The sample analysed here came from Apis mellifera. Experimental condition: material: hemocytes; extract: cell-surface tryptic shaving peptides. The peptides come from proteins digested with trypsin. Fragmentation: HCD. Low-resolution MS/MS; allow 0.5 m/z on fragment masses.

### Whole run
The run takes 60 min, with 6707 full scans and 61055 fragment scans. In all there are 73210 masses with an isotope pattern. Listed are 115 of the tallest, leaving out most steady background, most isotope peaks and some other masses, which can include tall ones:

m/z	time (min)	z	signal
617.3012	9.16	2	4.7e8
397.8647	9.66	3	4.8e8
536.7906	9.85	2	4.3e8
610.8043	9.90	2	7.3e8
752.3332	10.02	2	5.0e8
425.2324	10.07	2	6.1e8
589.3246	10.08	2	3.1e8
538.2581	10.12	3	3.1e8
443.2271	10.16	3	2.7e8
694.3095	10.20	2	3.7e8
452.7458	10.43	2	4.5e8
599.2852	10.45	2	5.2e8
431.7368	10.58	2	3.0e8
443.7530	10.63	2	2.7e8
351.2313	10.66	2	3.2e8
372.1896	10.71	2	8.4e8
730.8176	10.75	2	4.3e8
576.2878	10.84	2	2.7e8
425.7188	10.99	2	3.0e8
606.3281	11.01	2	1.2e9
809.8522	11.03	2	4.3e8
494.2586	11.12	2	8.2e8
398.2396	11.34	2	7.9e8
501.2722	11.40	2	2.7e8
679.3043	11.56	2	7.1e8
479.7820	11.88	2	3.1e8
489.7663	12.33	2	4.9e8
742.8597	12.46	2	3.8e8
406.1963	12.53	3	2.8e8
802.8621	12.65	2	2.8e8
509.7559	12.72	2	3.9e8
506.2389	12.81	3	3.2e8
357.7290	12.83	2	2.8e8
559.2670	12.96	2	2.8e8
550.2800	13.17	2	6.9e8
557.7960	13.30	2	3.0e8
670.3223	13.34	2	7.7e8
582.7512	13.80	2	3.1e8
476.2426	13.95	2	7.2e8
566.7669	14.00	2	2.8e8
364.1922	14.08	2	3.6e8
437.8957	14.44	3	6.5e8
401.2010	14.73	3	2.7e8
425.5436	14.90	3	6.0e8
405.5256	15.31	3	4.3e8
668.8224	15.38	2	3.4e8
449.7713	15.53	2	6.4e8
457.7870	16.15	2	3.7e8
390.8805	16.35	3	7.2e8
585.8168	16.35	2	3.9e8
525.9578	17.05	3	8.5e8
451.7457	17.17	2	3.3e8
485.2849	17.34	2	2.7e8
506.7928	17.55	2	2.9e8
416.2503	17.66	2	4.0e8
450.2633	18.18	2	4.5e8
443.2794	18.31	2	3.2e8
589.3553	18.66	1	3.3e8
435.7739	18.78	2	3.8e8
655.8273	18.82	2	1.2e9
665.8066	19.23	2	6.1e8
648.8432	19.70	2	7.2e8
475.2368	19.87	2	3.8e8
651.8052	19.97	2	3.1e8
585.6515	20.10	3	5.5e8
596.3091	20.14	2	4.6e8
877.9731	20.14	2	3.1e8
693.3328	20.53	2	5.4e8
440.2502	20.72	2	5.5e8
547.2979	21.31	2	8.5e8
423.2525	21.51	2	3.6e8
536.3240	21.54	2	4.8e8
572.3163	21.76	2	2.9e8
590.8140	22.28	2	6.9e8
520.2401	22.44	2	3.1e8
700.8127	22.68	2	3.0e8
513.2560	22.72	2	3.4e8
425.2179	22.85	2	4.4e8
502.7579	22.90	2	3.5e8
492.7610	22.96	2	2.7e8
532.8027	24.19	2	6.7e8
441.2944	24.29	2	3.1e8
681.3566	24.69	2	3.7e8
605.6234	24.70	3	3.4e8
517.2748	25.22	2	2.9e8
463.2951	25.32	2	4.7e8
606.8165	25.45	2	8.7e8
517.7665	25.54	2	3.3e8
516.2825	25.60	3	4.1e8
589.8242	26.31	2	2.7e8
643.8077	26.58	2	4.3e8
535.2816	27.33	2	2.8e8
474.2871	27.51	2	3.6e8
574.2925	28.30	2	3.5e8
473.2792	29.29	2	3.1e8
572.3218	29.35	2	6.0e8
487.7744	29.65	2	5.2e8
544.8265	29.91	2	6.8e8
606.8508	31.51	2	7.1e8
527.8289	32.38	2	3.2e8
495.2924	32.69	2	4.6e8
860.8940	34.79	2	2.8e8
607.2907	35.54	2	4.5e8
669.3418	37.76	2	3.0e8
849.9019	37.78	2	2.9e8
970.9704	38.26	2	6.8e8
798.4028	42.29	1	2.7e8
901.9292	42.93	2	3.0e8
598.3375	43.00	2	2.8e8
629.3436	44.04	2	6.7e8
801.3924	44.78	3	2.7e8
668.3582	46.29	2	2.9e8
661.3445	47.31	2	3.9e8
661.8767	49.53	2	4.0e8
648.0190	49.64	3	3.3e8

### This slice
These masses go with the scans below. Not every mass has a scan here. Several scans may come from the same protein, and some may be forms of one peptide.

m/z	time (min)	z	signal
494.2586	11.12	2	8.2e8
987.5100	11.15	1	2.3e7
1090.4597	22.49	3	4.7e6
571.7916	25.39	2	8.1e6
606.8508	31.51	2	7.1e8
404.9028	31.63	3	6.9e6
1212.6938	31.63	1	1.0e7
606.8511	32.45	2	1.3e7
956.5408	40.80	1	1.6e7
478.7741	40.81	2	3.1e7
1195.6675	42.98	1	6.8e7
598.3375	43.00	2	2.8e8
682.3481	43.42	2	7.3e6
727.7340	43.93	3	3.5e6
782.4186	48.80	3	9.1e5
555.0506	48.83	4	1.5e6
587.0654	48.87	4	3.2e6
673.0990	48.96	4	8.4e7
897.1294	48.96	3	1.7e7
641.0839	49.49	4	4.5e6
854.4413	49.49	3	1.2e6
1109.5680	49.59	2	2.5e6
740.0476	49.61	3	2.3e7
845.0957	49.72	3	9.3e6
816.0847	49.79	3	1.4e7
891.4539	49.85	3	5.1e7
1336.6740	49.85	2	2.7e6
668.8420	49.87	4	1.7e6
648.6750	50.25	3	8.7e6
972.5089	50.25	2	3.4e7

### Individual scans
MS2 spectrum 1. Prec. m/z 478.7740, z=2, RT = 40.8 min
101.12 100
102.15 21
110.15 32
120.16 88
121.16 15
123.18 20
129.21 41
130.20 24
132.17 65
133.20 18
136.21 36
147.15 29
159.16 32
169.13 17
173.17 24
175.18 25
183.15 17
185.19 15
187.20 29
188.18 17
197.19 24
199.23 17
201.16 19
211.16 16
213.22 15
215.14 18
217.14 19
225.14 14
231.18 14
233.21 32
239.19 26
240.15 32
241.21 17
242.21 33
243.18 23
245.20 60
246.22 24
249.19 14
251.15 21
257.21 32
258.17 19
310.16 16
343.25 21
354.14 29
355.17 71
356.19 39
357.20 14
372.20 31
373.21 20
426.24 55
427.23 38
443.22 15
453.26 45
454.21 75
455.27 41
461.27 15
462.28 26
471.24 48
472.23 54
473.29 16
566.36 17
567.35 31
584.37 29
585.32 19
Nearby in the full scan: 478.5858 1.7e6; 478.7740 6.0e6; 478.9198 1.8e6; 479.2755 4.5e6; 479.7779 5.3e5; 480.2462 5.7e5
Explained peaks:
132.17  y1
245.20  y2
257.21  b2
372.20  b3
471.24  b4
584.37  b5
239.19  b2-H2O
240.15  b2-NH3
354.14  b3-H2O
355.17  b3-NH3
453.26  b4-H2O
566.36  b5-H2O
101.12  a1
Call: QQDVIQLL 99%
Source protein: Hexamerin 110 (Hex110, A0A7M6UMR7)

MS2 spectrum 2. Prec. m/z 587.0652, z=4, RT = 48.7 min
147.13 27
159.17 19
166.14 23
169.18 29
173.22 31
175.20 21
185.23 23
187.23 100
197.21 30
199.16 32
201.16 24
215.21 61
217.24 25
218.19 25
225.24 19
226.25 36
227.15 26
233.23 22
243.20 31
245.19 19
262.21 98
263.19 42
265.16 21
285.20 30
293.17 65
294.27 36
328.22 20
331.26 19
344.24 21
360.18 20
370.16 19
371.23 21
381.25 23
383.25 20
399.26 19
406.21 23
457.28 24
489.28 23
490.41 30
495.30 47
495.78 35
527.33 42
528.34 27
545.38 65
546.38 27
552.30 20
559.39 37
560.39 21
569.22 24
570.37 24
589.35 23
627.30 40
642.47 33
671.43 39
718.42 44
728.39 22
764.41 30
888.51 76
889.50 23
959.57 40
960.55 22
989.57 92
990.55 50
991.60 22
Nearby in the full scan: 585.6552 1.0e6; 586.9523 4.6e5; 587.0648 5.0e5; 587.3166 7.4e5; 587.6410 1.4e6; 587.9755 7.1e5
Explained peaks:
175.20  y1
262.21  y2
490.41  y4
627.30  y5
764.41  y6
989.57  y8
495.30  y8^2+
406.21  y10^3+
285.20  b3
545.38  b5
642.47  b6
245.19  y2-NH3
360.18  y3-NH3
381.25  b4-NH3
527.33  b5-H2O
718.42  b13-H2O^2+
546.38  b5 isotope
990.55  y8 isotope
Call: QGVIFPPVYEILPQHHLDSR 99%
Source protein: a variant or close relative of Hexamerin 110 (Hex110, A0A7M6UMR7)

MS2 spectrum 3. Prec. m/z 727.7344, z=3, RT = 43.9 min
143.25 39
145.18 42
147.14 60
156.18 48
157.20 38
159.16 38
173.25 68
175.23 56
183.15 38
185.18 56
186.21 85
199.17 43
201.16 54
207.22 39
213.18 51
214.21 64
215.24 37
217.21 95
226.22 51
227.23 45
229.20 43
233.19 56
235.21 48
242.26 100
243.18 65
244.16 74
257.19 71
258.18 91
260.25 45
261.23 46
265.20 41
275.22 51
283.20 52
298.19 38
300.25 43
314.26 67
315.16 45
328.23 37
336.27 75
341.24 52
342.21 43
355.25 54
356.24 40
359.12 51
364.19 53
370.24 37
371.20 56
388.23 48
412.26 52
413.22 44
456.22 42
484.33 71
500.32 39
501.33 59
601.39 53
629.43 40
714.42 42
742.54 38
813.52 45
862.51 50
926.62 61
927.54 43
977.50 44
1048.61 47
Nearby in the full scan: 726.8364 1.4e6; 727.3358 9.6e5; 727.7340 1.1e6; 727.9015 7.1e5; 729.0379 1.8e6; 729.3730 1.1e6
Explained peaks:
147.14  y1
275.22  y2
388.23  y3
501.33  y4
629.43  y5
742.54  y6
143.25  b2
258.18  b3
Call: AADQDLLNKQQDVIQLLQK 90%
Source protein: Hexamerin 110 (Hex110, A0A7M6UMR7)

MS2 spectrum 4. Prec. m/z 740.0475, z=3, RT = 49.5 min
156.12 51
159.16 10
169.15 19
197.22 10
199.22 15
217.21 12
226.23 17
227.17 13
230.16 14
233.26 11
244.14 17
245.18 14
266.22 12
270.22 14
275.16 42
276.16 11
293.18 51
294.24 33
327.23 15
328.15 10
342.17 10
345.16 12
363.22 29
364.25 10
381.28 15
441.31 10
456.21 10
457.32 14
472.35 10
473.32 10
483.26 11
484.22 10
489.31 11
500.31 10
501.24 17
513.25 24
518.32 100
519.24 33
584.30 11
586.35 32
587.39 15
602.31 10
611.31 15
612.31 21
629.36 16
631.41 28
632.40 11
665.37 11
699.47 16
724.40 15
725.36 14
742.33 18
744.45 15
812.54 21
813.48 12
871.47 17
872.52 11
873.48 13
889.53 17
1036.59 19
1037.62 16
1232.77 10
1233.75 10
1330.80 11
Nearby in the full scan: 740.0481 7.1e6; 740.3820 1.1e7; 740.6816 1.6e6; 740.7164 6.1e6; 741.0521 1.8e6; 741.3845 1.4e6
Explained peaks:
156.12  y1
293.18  y2
518.32  y4
631.41  y5
744.45  y6
873.48  y7
1036.59  y8
1232.77  y10
665.37  y11^2+
244.14  b2
345.16  b3
473.32  b4
629.36  b6
742.33  b7
889.53  b8
275.16  y2-H2O
500.31  y4-H2O
501.24  y4-NH3
226.23  b2-H2O
327.23  b3-H2O
456.21  b4-NH3
513.25  b5-NH3
611.31  b6-H2O
612.31  b6-NH3
724.40  b7-H2O
871.47  b8-H2O
519.24  y4 isotope
632.40  y5 isotope
1233.75  y10 isotope
Call: QDTQGVIFPPVYEILPQHH 99%
Source protein: a variant or close relative of Hexamerin 110 (Hex110, A0A7M6UMR7)

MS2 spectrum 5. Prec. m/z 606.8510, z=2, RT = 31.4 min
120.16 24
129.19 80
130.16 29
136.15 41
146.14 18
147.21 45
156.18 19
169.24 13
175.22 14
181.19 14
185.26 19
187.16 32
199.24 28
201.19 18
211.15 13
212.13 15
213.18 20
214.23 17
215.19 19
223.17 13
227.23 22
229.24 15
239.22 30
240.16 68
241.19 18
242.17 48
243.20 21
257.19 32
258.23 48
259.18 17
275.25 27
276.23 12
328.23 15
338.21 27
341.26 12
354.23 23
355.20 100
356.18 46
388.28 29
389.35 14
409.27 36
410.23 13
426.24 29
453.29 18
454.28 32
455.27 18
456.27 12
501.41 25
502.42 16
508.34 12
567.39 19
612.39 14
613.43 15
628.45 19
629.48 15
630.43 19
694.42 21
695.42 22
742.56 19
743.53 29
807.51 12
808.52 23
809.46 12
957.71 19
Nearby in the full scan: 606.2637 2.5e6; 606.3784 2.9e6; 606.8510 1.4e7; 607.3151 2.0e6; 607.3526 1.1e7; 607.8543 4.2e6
Compared with scan 1, the neutral mass is about 256.15 Da heavier. Shared peaks include that scan's b2. Moved by the same mass: that scan's y1 to 388.28 (y3 here), y2 to 501.41 (y4 here).
Explained peaks:
147.21  y1
275.25  y2
388.28  y3
501.41  y4
629.48  y5
742.56  y6
257.19  b2
129.19  y1-H2O
258.23  y2-NH3
612.39  y5-NH3
239.22  b2-H2O
240.16  b2-NH3
354.23  b3-H2O
355.20  b3-NH3
453.29  b4-H2O
454.28  b4-NH3
567.39  b5-NH3
694.42  b6-H2O
695.42  b6-NH3
807.51  b7-H2O
808.52  b7-NH3
229.24  a2
809.46  b7-NH3 isotope
Call: QQDVIQLLQK 99%
Source protein: Hexamerin 110 (Hex110, A0A7M6UMR7)

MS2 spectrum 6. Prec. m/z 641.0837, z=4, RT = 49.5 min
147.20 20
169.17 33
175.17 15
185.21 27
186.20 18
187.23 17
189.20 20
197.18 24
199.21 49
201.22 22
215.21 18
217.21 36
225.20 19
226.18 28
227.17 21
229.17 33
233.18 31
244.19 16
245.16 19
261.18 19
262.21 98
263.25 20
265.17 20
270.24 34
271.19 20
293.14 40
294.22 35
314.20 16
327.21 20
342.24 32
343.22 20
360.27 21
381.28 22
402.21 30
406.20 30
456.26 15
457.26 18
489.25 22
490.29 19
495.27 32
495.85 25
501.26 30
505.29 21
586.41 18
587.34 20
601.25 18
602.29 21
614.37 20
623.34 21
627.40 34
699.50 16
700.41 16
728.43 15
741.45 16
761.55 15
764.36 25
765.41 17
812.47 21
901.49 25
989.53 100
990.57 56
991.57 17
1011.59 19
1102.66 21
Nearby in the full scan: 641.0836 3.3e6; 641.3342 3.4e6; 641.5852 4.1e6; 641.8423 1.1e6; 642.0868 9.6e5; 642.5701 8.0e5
Relative to scan 2, this peptide measures about 216.07 Da heavier. Shared peaks include that scan's y1, y2, y4, y5, y6, y8 and y8^2+. Moved by the same mass: that scan's b3 to 501.26 (b5 here).
Explained peaks:
175.17  y1
262.21  y2
490.29  y4
627.40  y5
314.20  y5^2+
764.36  y6
989.53  y8
495.27  y8^2+
1102.66  y9
217.21  b2
402.21  b4
501.26  b5
614.37  b6
244.19  y2-H2O
245.16  y2-NH3
327.21  b3-H2O
586.41  a6
189.20  a2 or y3^2+
761.55  b7 or b20-H2O^3+
990.57  y8 isotope
Call: DTQGVIFPPVYEILPQHHLDSR 99%
Source protein: a variant or close relative of Hexamerin 110 (Hex110, A0A7M6UMR7)

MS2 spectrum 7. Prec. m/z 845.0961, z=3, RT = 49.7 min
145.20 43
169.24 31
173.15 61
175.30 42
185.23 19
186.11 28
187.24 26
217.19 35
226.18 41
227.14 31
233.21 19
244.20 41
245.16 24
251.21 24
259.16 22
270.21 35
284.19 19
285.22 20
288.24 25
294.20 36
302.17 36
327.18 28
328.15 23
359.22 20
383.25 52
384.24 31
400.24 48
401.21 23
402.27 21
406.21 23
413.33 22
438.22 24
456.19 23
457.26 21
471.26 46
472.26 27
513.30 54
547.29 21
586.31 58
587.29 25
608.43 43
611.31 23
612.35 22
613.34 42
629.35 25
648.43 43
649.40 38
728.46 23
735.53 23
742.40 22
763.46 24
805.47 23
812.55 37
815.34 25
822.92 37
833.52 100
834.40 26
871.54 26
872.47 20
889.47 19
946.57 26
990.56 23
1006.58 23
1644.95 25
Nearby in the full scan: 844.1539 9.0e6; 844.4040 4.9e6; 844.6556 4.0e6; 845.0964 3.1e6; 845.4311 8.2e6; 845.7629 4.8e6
Compared with scan 4, this peptide measures about 315.15 Da heavier. Recurring here: that scan's b2, b6, b7 and b8. Moved by the same mass, divided by the ion's charge: that scan's y1 to 471.26 (y4 here), y2 to 608.43 (y5 here), y4 to 833.52 (y7 here), y5 to 946.57 (y8 here), y11^2+ to 822.92 (y14^2+ here).
Explained peaks:
471.26  y4
608.43  y5
833.52  y7
946.57  y8
1644.95  y14
822.92  y14^2+
244.20  b2
629.35  b6
742.40  b7
889.47  b8
815.34  y7-H2O
226.18  b2-H2O
327.18  b3-H2O
456.19  b4-NH3
513.30  b5-NH3
611.31  b6-H2O
871.54  b8-H2O
834.40  y7 isotope
Call: QDTQGVIFPPVYEILPQHHLDS 90%
Source protein: a variant or close relative of Hexamerin 110 (Hex110, A0A7M6UMR7)

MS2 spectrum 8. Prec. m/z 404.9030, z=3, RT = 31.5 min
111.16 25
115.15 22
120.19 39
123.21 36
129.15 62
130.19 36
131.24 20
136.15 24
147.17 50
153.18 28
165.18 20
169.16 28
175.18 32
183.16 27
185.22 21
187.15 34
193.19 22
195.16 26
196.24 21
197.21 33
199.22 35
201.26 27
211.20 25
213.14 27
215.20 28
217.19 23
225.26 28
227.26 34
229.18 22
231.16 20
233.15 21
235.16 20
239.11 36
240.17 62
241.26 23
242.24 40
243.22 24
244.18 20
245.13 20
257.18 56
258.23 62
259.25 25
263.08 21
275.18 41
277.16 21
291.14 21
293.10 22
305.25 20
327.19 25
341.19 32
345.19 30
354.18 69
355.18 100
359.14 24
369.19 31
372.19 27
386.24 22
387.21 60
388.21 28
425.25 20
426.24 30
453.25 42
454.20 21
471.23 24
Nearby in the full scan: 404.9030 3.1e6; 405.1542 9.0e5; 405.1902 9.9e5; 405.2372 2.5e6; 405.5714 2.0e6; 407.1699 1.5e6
The same neutral mass as scan 5, at another charge and at about the same time. The peaks in common include that scan's b2, y1 and y2.
Explained peaks:
147.17  y1
275.18  y2
257.18  b2
372.19  b3
471.23  b4
229.18  a2
Call: QQDVIQLLQK 99%
Source protein: Hexamerin 110 (Hex110, A0A7M6UMR7)

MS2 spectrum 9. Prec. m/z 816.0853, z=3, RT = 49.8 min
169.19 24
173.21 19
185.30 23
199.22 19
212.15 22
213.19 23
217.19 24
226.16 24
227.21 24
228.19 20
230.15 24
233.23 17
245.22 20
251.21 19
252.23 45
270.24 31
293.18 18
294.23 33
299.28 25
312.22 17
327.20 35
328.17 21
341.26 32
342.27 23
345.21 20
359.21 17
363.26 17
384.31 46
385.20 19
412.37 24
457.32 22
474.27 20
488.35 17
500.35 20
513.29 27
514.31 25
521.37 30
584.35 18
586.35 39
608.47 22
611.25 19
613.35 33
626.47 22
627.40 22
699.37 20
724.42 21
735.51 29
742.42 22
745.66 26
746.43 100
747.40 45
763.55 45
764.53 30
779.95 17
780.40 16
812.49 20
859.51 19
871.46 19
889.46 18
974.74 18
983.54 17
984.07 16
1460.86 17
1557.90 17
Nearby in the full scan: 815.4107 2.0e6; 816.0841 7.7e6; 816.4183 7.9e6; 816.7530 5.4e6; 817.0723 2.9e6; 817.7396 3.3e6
Relative to scan 7, the neutral mass is about 87.03 Da lighter. Recurring here: that scan's b7 and b8. Moved by the same mass: scan 7's y4 to 384.31 (y3 here), y5 to 521.37 (y4 here), y7 to 746.43 (y6 here), y8 to 859.51 (y7 here), y14 to 1557.90 (y13 here).
Explained peaks:
384.31  y3
521.37  y4
746.43  y6
859.51  y7
1460.86  y12
1557.90  y13
735.51  y19^3+
345.21  b3
742.42  b7
889.46  b8
226.16  b2-H2O
227.21  b2-NH3
327.20  b3-H2O
513.29  b5-NH3
724.42  b7-H2O
871.46  b8-H2O
747.40  y6 isotope
Call: QDTQGVIFPPVYEILPQHHLD 90%
Source protein: a variant or close relative of Hexamerin 110 (Hex110, A0A7M6UMR7)

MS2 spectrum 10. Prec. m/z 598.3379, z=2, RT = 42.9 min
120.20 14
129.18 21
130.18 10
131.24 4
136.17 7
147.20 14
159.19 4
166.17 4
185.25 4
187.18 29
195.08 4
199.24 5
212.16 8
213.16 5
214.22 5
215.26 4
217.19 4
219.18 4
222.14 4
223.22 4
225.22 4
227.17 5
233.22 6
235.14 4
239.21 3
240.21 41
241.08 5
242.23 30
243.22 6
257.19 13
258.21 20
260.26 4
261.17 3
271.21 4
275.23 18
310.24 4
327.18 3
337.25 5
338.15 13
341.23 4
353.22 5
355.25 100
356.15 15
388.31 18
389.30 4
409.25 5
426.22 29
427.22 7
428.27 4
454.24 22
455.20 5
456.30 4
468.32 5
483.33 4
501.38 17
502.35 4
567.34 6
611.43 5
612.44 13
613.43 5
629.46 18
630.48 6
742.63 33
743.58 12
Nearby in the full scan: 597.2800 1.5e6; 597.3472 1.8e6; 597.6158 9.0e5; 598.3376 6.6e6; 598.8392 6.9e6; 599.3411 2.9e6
Compared with scan 8, this peptide measures about 17.03 Da lighter. Recurring here: scan 8's y1 and y2. Moved by the same mass: that scan's b2 to 240.21, b3 to 355.25, b4 to 454.24.
Explained peaks:
147.20  y1
275.23  y2
388.31  y3
501.38  y4
629.46  y5
742.63  y6
240.21  b2
355.25  b3
454.24  b4
567.34  b5
129.18  y1-H2O
257.19  y2-H2O
258.21  y2-NH3
612.44  y5-NH3
222.14  b2-H2O
223.22  b2-NH3
337.25  b3-H2O
338.15  b3-NH3
212.16  a2
327.18  a3
426.22  a4
356.15  b3 isotope
389.30  y3 isotope
455.20  b4 isotope
502.35  y4 isotope
613.43  y5-NH3 isotope
630.48  y5 isotope
743.58  y6 isotope
Call: [-17.0265]-QQDVIQLLQK 99%
Source protein: Hexamerin 110 (Hex110, A0A7M6UMR7)

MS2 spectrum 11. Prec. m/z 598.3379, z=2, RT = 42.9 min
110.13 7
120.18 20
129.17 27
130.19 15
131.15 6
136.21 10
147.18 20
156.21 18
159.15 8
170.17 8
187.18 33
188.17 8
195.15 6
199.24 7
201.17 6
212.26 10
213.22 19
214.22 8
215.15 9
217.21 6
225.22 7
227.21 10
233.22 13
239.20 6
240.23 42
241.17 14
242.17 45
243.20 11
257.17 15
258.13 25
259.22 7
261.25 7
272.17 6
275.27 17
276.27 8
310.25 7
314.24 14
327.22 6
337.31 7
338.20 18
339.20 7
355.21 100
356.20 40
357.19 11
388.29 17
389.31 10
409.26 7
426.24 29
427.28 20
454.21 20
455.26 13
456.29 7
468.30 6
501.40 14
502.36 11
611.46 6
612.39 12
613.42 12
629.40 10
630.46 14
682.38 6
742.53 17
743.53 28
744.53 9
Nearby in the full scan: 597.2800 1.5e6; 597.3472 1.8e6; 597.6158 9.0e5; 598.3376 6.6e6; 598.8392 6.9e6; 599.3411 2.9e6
Same precursor as scan 10 and at about the same time. Recurring here: that scan's b3, b4, y1, y2, y3, y4, y5 and y6.
Explained peaks:
147.18  y1
275.27  y2
388.29  y3
501.40  y4
629.40  y5
742.53  y6
240.23  b2
355.21  b3
454.21  b4
129.17  y1-H2O
257.17  y2-H2O
611.46  y5-H2O
612.39  y5-NH3
337.31  b3-H2O
338.20  b3-NH3
327.22  a3
426.24  a4
Call: [-17.0265]-QQDVIQLLQK 99%
Source protein: Hexamerin 110 (Hex110, A0A7M6UMR7)

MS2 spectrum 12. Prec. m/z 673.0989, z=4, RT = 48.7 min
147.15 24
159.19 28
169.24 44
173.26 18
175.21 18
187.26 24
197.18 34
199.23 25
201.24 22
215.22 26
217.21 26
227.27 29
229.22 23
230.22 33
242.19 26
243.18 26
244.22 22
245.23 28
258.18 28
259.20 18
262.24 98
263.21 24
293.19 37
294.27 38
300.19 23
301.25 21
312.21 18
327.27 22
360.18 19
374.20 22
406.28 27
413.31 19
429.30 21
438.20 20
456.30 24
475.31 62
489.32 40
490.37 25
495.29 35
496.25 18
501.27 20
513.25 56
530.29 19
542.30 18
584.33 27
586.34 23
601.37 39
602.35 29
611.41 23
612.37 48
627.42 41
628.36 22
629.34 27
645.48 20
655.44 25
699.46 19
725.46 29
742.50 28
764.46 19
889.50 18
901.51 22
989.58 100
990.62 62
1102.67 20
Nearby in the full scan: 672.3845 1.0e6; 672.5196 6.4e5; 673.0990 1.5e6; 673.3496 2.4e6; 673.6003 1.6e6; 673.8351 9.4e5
Compared with scan 6, the neutral mass is about 128.06 Da heavier. The peaks in common include that scan's y1, y2, y4, y5, y6, y8, y8^2+ and y9. Moved by the same mass: scan 6's b4 to 530.29 (b5 here), b5 to 629.34 (b6 here), b6 to 742.50 (b7 here).
Explained peaks:
175.21  y1
262.24  y2
490.37  y4
627.42  y5
764.46  y6
989.58  y8
495.29  y8^2+
1102.67  y9
530.29  b5
629.34  b6
742.50  b7
889.50  b8
245.23  y2-NH3
360.18  y3-NH3
327.27  b3-H2O
456.30  b4-NH3
513.25  b5-NH3
611.41  b6-H2O
612.37  b6-NH3
725.46  b7-NH3
601.37  y15^3+ or a6
628.36  y5 isotope
990.62  y8 isotope
Call: QDTQGVIFPPVYEILPQHHLDSR 99%
Source protein: a variant or close relative of Hexamerin 110 (Hex110, A0A7M6UMR7)

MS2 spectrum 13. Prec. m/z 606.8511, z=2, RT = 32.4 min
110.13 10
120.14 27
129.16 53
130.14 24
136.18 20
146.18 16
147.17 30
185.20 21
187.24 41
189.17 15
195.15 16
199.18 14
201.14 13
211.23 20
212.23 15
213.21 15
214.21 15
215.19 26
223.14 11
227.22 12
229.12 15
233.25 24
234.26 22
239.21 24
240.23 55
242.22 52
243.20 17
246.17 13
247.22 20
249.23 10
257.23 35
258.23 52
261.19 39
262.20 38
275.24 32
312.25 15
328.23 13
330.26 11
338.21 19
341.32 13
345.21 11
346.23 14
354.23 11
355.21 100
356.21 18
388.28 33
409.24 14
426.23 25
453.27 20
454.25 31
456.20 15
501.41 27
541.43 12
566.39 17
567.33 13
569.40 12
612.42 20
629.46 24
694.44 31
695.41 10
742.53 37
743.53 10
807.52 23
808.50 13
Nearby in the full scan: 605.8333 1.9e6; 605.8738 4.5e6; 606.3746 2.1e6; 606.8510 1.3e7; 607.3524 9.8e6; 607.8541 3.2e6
Same precursor as scan 5. The peaks in common include scan 5's y1, y2, y3, y4, y5 and y6.
Explained peaks:
147.17  y1
275.24  y2
388.28  y3
501.41  y4
629.46  y5
742.53  y6
129.16  y1-H2O
258.23  y2-NH3
612.42  y5-NH3
239.21  b2-H2O
240.23  b2-NH3
354.23  b3-H2O
355.21  b3-NH3
453.27  b4-H2O
454.25  b4-NH3
566.39  b5-H2O
694.44  b6-H2O
807.52  b7-H2O
229.12  a2
257.23  b2 or y2-H2O
356.21  b3-NH3 isotope
743.53  y6 isotope
Call: QQDVIQLLQK 99%
Source protein: Hexamerin 110 (Hex110, A0A7M6UMR7)

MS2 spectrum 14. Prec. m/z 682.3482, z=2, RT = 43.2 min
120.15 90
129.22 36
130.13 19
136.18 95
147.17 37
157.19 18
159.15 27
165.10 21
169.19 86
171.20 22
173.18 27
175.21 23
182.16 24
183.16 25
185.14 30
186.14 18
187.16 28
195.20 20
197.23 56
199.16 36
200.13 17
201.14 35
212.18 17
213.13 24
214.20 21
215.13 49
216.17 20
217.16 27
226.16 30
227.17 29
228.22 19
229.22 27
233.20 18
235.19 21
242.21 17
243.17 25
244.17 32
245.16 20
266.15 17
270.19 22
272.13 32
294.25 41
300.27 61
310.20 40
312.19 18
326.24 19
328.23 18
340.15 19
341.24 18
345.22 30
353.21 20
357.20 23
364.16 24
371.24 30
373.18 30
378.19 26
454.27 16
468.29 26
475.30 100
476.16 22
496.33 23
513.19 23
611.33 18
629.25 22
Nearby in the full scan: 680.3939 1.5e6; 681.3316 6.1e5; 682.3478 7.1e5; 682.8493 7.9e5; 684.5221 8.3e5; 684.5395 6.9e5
Compared with scan 4, the neutral mass is about 854.44 Da lighter. Shared peaks include scan 4's b2, b3 and b6. Shifted by that mass: that scan's y8 to 182.16 (y1 here), y10 to 378.19 (y3 here).
Explained peaks:
182.16  y1
378.19  y3
475.30  y4
244.17  b2
345.22  b3
629.25  b6
226.16  b2-H2O
328.23  b3-NH3
513.19  b5-NH3
611.33  b6-H2O
120.15  immonium F
136.18  immonium Y
476.16  y4 isotope
Call: QDTQGVIFPPVY 98%
Source protein: a variant or close relative of Hexamerin 110 (Hex110, A0A7M6UMR7)

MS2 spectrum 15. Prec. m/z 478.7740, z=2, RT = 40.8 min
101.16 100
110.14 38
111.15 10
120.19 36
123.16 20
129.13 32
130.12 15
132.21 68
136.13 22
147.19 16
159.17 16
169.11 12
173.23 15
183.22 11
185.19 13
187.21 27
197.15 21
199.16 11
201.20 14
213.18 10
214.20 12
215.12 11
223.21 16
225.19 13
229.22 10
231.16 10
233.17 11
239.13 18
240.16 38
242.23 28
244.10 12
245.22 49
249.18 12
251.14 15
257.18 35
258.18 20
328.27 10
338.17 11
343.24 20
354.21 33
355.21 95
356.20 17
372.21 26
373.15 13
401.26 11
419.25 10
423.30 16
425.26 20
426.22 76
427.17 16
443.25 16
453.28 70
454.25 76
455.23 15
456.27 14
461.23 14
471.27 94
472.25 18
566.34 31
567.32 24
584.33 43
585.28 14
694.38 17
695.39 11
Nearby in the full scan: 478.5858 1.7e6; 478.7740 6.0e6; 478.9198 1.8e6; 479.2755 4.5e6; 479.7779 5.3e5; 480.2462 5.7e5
The same precursor as scan 1 and at about the same time. Shared peaks include scan 1's b2, b3, b4, b5, y1 and y2.
Explained peaks:
132.21  y1
245.22  y2
257.18  b2
372.21  b3
471.27  b4
584.33  b5
239.13  b2-H2O
240.16  b2-NH3
354.21  b3-H2O
453.28  b4-H2O
454.25  b4-NH3
566.34  b5-H2O
694.38  b6-H2O
101.16  a1
229.22  a2
355.21  b3-NH3 or y3-H2O
455.23  b4-NH3 isotope
472.25  b4 isotope
585.28  b5 isotope
Call: QQDVIQLL 99%
Source protein: Hexamerin 110 (Hex110, A0A7M6UMR7)

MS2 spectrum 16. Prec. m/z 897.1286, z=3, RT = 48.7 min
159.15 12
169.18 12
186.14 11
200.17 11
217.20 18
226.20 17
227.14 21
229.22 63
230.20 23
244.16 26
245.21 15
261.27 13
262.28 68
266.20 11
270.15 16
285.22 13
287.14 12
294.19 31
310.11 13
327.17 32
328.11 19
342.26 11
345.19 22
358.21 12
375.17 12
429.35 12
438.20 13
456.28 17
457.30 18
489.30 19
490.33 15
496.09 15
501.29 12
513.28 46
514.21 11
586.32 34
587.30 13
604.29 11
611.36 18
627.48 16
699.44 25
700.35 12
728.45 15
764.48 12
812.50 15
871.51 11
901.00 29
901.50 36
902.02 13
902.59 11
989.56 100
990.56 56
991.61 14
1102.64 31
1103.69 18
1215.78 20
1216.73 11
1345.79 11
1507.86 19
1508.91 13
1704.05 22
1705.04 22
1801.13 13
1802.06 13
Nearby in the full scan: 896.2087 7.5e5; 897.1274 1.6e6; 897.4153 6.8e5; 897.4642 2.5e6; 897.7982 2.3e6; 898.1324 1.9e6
Same neutral mass as scan 12, in a different charge state and at about the same time. Recurring here: scan 12's y2, y4, y5, y6, y8 and y9.
Explained peaks:
262.28  y2
490.33  y4
627.48  y5
764.48  y6
989.56  y8
1102.64  y9
1215.78  y10
1507.86  y12
1704.05  y14
1801.13  y15
901.00  y15^2+
244.16  b2
345.19  b3
1345.79  b12
226.20  b2-H2O
227.14  b2-NH3
327.17  b3-H2O
456.28  b4-NH3
513.28  b5-NH3
611.36  b6-H2O
871.51  b8-H2O
514.21  b5-NH3 isotope
990.56  y8 isotope
1103.69  y9 isotope
1216.73  y10 isotope
1508.91  y12 isotope
1705.04  y14 isotope
1802.06  y15 isotope
Call: QDTQGVIFPPVYEILPQHHLDSR 99%
Source protein: a variant or close relative of Hexamerin 110 (Hex110, A0A7M6UMR7)

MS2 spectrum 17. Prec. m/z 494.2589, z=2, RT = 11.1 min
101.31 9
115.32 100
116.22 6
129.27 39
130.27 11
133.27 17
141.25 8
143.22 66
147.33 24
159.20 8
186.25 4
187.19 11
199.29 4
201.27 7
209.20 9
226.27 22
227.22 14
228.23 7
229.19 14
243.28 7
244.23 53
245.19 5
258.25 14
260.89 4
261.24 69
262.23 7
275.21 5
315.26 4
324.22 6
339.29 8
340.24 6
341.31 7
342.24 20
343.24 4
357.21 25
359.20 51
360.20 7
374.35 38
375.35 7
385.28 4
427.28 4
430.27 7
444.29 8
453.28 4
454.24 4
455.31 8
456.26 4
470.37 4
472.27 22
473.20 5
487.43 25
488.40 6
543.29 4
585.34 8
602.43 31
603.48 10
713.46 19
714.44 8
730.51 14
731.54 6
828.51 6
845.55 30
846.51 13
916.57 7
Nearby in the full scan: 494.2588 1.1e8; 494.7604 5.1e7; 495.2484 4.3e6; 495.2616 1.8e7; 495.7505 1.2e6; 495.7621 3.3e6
Compared with scan 3, the neutral mass is about 1193.68 Da lighter. Shared peaks include scan 3's b2, b3 and y1.
Explained peaks:
147.33  y1
261.24  y2
374.35  y3
487.43  y4
602.43  y5
730.51  y6
845.55  y7
916.57  y8
143.22  b2
258.25  b3
129.27  y1-H2O
243.28  y2-H2O
470.37  y4-NH3
585.34  y5-NH3
713.46  y6-NH3
828.51  y7-NH3
115.32  a2
244.23  y4^2+ or y2-NH3
375.35  y3 isotope
488.40  y4 isotope
603.48  y5 isotope
714.44  y6-NH3 isotope
731.54  y6 isotope
846.51  y7 isotope
Call: AADQDLLNK 99%
Source protein: Hexamerin 110 (Hex110, A0A7M6UMR7)

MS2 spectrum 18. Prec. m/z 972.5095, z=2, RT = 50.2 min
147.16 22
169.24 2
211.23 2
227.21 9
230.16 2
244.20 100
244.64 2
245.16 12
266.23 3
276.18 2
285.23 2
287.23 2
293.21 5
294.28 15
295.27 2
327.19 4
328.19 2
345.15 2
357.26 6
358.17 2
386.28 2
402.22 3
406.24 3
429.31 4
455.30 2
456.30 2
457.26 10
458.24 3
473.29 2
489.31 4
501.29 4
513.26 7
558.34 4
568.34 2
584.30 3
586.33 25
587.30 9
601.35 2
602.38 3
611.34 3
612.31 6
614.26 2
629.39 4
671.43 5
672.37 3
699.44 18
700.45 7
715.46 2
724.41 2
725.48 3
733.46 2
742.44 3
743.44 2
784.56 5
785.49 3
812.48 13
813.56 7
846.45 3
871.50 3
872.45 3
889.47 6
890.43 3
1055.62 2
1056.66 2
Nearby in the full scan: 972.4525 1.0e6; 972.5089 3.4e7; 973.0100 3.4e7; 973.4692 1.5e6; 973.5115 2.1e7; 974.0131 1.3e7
Against scan 4, the neutral mass is about 274.12 Da lighter. Recurring here: that scan's b3, b4, b6, b7 and b8. Shifted by that mass: that scan's y5 to 357.26 (y3 here).
Explained peaks:
147.16  y1
357.26  y3
345.15  b3
473.29  b4
629.39  b6
742.44  b7
889.47  b8
327.19  b3-H2O
455.30  b4-H2O
456.30  b4-NH3
513.26  b5-NH3
611.34  b6-H2O
612.31  b6-NH3
724.41  b7-H2O
725.48  b7-NH3
871.50  b8-H2O
872.45  b8-NH3
601.35  a6
227.21  y2-NH3 or b2-NH3
244.20  y2 or b2
890.43  b8 isotope
Call: QDTQGVIFPPVYEILPQ 99%
Source protein: a variant or close relative of Hexamerin 110 (Hex110, A0A7M6UMR7)

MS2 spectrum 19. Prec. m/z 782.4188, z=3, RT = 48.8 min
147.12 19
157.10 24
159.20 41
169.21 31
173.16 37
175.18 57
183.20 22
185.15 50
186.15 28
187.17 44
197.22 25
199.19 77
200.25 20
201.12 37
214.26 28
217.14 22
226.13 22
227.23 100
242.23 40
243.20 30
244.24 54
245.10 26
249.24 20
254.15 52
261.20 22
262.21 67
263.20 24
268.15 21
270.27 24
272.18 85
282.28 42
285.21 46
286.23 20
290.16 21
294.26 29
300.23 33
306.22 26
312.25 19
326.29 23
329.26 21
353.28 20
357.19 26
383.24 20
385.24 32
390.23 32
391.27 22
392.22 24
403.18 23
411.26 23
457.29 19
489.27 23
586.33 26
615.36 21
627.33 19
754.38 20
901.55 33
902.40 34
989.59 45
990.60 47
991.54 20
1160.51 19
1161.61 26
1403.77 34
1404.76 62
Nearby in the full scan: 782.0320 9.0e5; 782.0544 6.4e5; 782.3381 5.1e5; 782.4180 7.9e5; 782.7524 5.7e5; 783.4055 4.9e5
The same neutral mass as scan 2, at another charge and at about the same time. The peaks in common include that scan's b3, y1, y2, y5 and y8.
Explained peaks:
175.18  y1
262.21  y2
627.33  y5
989.59  y8
754.38  y12^2+
285.21  b3
157.10  y1-H2O
268.15  b3-NH3
Call: QGVIFPPVYEILPQHHLDSR 85%
Source protein: a variant or close relative of Hexamerin 110 (Hex110, A0A7M6UMR7)

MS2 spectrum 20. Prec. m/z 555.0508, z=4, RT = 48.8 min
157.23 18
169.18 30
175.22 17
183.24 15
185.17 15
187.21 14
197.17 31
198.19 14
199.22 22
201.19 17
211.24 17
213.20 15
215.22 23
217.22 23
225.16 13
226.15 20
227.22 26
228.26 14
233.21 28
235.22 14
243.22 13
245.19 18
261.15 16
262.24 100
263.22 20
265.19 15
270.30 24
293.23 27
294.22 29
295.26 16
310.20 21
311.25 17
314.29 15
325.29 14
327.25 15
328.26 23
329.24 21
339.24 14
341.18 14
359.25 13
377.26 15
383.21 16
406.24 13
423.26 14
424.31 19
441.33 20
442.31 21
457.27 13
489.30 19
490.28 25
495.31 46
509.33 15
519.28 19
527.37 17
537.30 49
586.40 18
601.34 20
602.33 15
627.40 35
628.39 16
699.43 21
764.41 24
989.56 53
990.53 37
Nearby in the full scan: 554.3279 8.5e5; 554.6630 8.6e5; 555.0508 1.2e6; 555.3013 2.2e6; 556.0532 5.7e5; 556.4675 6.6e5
Against scan 2, the neutral mass is about 128.06 Da lighter. The peaks in common include scan 2's y1, y2, y4, y5, y6, y8 and y8^2+.
Explained peaks:
175.22  y1
262.24  y2
377.26  y3
490.28  y4
627.40  y5
314.29  y5^2+
764.41  y6
989.56  y8
495.31  y8^2+
270.30  b3
245.19  y2-NH3
359.25  y3-H2O
157.23  b2 or y1-H2O
628.39  y5 isotope
990.53  y8 isotope
Call: GVIFPPVYEILPQHHLDSR 99%
Source protein: a variant or close relative of Hexamerin 110 (Hex110, A0A7M6UMR7)

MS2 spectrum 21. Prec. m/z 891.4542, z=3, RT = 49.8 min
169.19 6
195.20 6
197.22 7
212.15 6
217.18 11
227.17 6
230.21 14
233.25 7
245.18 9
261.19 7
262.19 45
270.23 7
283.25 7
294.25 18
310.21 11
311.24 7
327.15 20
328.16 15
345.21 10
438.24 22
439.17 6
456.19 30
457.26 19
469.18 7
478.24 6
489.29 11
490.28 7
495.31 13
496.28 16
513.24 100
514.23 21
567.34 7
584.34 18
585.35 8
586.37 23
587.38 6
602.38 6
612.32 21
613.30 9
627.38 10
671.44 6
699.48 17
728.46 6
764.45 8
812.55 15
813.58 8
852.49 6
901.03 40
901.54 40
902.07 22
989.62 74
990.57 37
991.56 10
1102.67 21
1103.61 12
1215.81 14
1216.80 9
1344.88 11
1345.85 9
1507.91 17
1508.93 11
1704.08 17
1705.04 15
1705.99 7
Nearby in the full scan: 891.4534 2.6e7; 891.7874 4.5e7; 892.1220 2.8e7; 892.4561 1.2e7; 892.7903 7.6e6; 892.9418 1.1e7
Relative to scan 16, this peptide measures about 17.02 Da lighter. The peaks in common include scan 16's y5, y6, y8, y9, y10, y12, y14 and y15^2+. Moved by the same mass: that scan's b2 to 227.17.
Explained peaks:
262.19  y2
627.38  y5
764.45  y6
989.62  y8
1102.67  y9
1215.81  y10
1344.88  y11
1507.91  y12
1704.08  y14
852.49  y14^2+
901.03  y15^2+
227.17  b2
456.19  b4
513.24  b5
612.32  b6
728.46  b19^3+
245.18  y2-NH3
310.21  b3-H2O
438.24  b4-H2O
496.28  b5-NH3
584.34  a6
495.31  y8^2+ or b5-H2O
514.23  b5 isotope
613.30  b6 isotope
990.57  y8 isotope
1103.61  y9 isotope
1216.80  y10 isotope
1345.85  y11 isotope
1508.93  y12 isotope
1705.04  y14 isotope
Call: [-17.0265]-QDTQGVIFPPVYEILPQHHLDSR 99%
Source protein: a variant or close relative of Hexamerin 110 (Hex110, A0A7M6UMR7)

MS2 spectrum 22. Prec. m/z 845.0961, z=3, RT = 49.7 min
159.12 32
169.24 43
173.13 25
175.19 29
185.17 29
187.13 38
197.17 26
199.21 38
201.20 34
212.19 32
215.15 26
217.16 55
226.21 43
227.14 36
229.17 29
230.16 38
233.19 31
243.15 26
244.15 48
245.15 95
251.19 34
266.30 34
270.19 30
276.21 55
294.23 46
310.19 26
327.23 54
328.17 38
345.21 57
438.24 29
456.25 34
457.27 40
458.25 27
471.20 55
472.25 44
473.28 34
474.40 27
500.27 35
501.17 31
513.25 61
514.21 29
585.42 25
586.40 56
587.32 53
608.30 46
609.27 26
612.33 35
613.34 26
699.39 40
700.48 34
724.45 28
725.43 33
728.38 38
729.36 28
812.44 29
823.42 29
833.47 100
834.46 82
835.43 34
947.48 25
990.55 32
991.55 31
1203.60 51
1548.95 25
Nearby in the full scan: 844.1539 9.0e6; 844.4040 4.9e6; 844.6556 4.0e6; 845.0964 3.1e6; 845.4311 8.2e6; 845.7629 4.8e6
The same precursor as scan 7 and at about the same time. The peaks in common include that scan's b2, y4, y5 and y7.
Explained peaks:
471.20  y4
608.30  y5
833.47  y7
1203.60  y21^2+
244.15  b2
345.21  b3
173.13  b3^2+
327.23  b3-H2O
456.25  b4-NH3
513.25  b5-NH3
612.33  b6-NH3
724.45  b7-H2O
Call: QDTQGVIFPPVYEILPQHHLDS 90%
Source protein: a variant or close relative of Hexamerin 110 (Hex110, A0A7M6UMR7)

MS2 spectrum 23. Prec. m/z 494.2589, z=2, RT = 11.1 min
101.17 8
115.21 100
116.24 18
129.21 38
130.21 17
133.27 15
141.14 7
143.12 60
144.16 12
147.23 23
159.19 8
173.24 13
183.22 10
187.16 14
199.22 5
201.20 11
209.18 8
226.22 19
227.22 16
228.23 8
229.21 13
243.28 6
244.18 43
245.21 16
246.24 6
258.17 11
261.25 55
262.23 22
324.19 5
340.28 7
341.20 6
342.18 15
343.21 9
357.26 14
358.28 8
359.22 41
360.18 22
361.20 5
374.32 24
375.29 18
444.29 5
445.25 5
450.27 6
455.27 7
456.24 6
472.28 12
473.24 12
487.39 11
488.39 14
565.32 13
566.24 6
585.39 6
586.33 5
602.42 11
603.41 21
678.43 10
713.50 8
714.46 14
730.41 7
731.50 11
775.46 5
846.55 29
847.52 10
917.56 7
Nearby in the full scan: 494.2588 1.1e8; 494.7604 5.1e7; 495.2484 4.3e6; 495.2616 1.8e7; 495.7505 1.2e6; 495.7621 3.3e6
The same precursor as scan 17 and at about the same time. Recurring here: scan 17's b2, b3, y1, y2, y3, y4, y5 and y6.
Explained peaks:
147.23  y1
261.25  y2
374.32  y3
487.39  y4
602.42  y5
730.41  y6
143.12  b2
258.17  b3
129.21  y1-H2O
243.28  y2-H2O
585.39  y5-NH3
713.50  y6-NH3
115.21  a2
244.18  y4^2+ or y2-NH3
Call: AADQDLLNK 99%
Source protein: Hexamerin 110 (Hex110, A0A7M6UMR7)

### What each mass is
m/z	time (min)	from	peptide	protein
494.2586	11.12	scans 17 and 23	AADQDLLNK	Hex110
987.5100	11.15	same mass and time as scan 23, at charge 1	AADQDLLNK	Hex110
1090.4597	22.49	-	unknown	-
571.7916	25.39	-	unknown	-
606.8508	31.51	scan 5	QQDVIQLLQK	Hex110
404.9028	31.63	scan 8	QQDVIQLLQK	Hex110
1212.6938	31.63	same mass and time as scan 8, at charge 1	QQDVIQLLQK	Hex110
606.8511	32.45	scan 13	QQDVIQLLQK	Hex110
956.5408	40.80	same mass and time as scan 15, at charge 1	QQDVIQLL	Hex110
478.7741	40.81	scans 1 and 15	QQDVIQLL	Hex110
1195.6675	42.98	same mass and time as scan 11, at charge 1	[-17.0265]-QQDVIQLLQK	Hex110
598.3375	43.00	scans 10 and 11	[-17.0265]-QQDVIQLLQK	Hex110
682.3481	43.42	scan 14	QDTQGVIFPPVY	a variant or close relative of Hex110
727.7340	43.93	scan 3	AADQDLLNKQQDVIQLLQK	Hex110
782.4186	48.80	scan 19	QGVIFPPVYEILPQHHLDSR	a variant or close relative of Hex110
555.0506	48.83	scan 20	GVIFPPVYEILPQHHLDSR	a variant or close relative of Hex110
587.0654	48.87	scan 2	QGVIFPPVYEILPQHHLDSR	a variant or close relative of Hex110
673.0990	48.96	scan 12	QDTQGVIFPPVYEILPQHHLDSR	a variant or close relative of Hex110
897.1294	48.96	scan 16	QDTQGVIFPPVYEILPQHHLDSR	a variant or close relative of Hex110
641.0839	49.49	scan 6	DTQGVIFPPVYEILPQHHLDSR	a variant or close relative of Hex110
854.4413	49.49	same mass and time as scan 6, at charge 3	DTQGVIFPPVYEILPQHHLDSR	a variant or close relative of Hex110
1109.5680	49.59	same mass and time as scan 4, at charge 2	QDTQGVIFPPVYEILPQHH	a variant or close relative of Hex110
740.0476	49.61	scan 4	QDTQGVIFPPVYEILPQHH	a variant or close relative of Hex110
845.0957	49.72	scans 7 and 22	QDTQGVIFPPVYEILPQHHLDS	a variant or close relative of Hex110
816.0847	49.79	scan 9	QDTQGVIFPPVYEILPQHHLD	a variant or close relative of Hex110
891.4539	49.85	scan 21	[-17.0265]-QDTQGVIFPPVYEILPQHHLDSR	a variant or close relative of Hex110
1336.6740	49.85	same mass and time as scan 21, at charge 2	[-17.0265]-QDTQGVIFPPVYEILPQHHLDSR	a variant or close relative of Hex110
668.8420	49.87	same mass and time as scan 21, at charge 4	[-17.0265]-QDTQGVIFPPVYEILPQHHLDSR	a variant or close relative of Hex110
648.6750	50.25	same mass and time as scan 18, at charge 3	QDTQGVIFPPVYEILPQ	a variant or close relative of Hex110
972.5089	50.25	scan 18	QDTQGVIFPPVYEILPQ	a variant or close relative of Hex110

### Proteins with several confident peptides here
- Scans 1, 2, 3, 4, 5, 6, 7, 8, 9, 10, 11, 12, 13, 14, 15, 16, 17, 18, 19, 20, 21, 22 and 23: 13 peptides of Hexamerin 110 (Hex110, A0A7M6UMR7) or of its close relatives.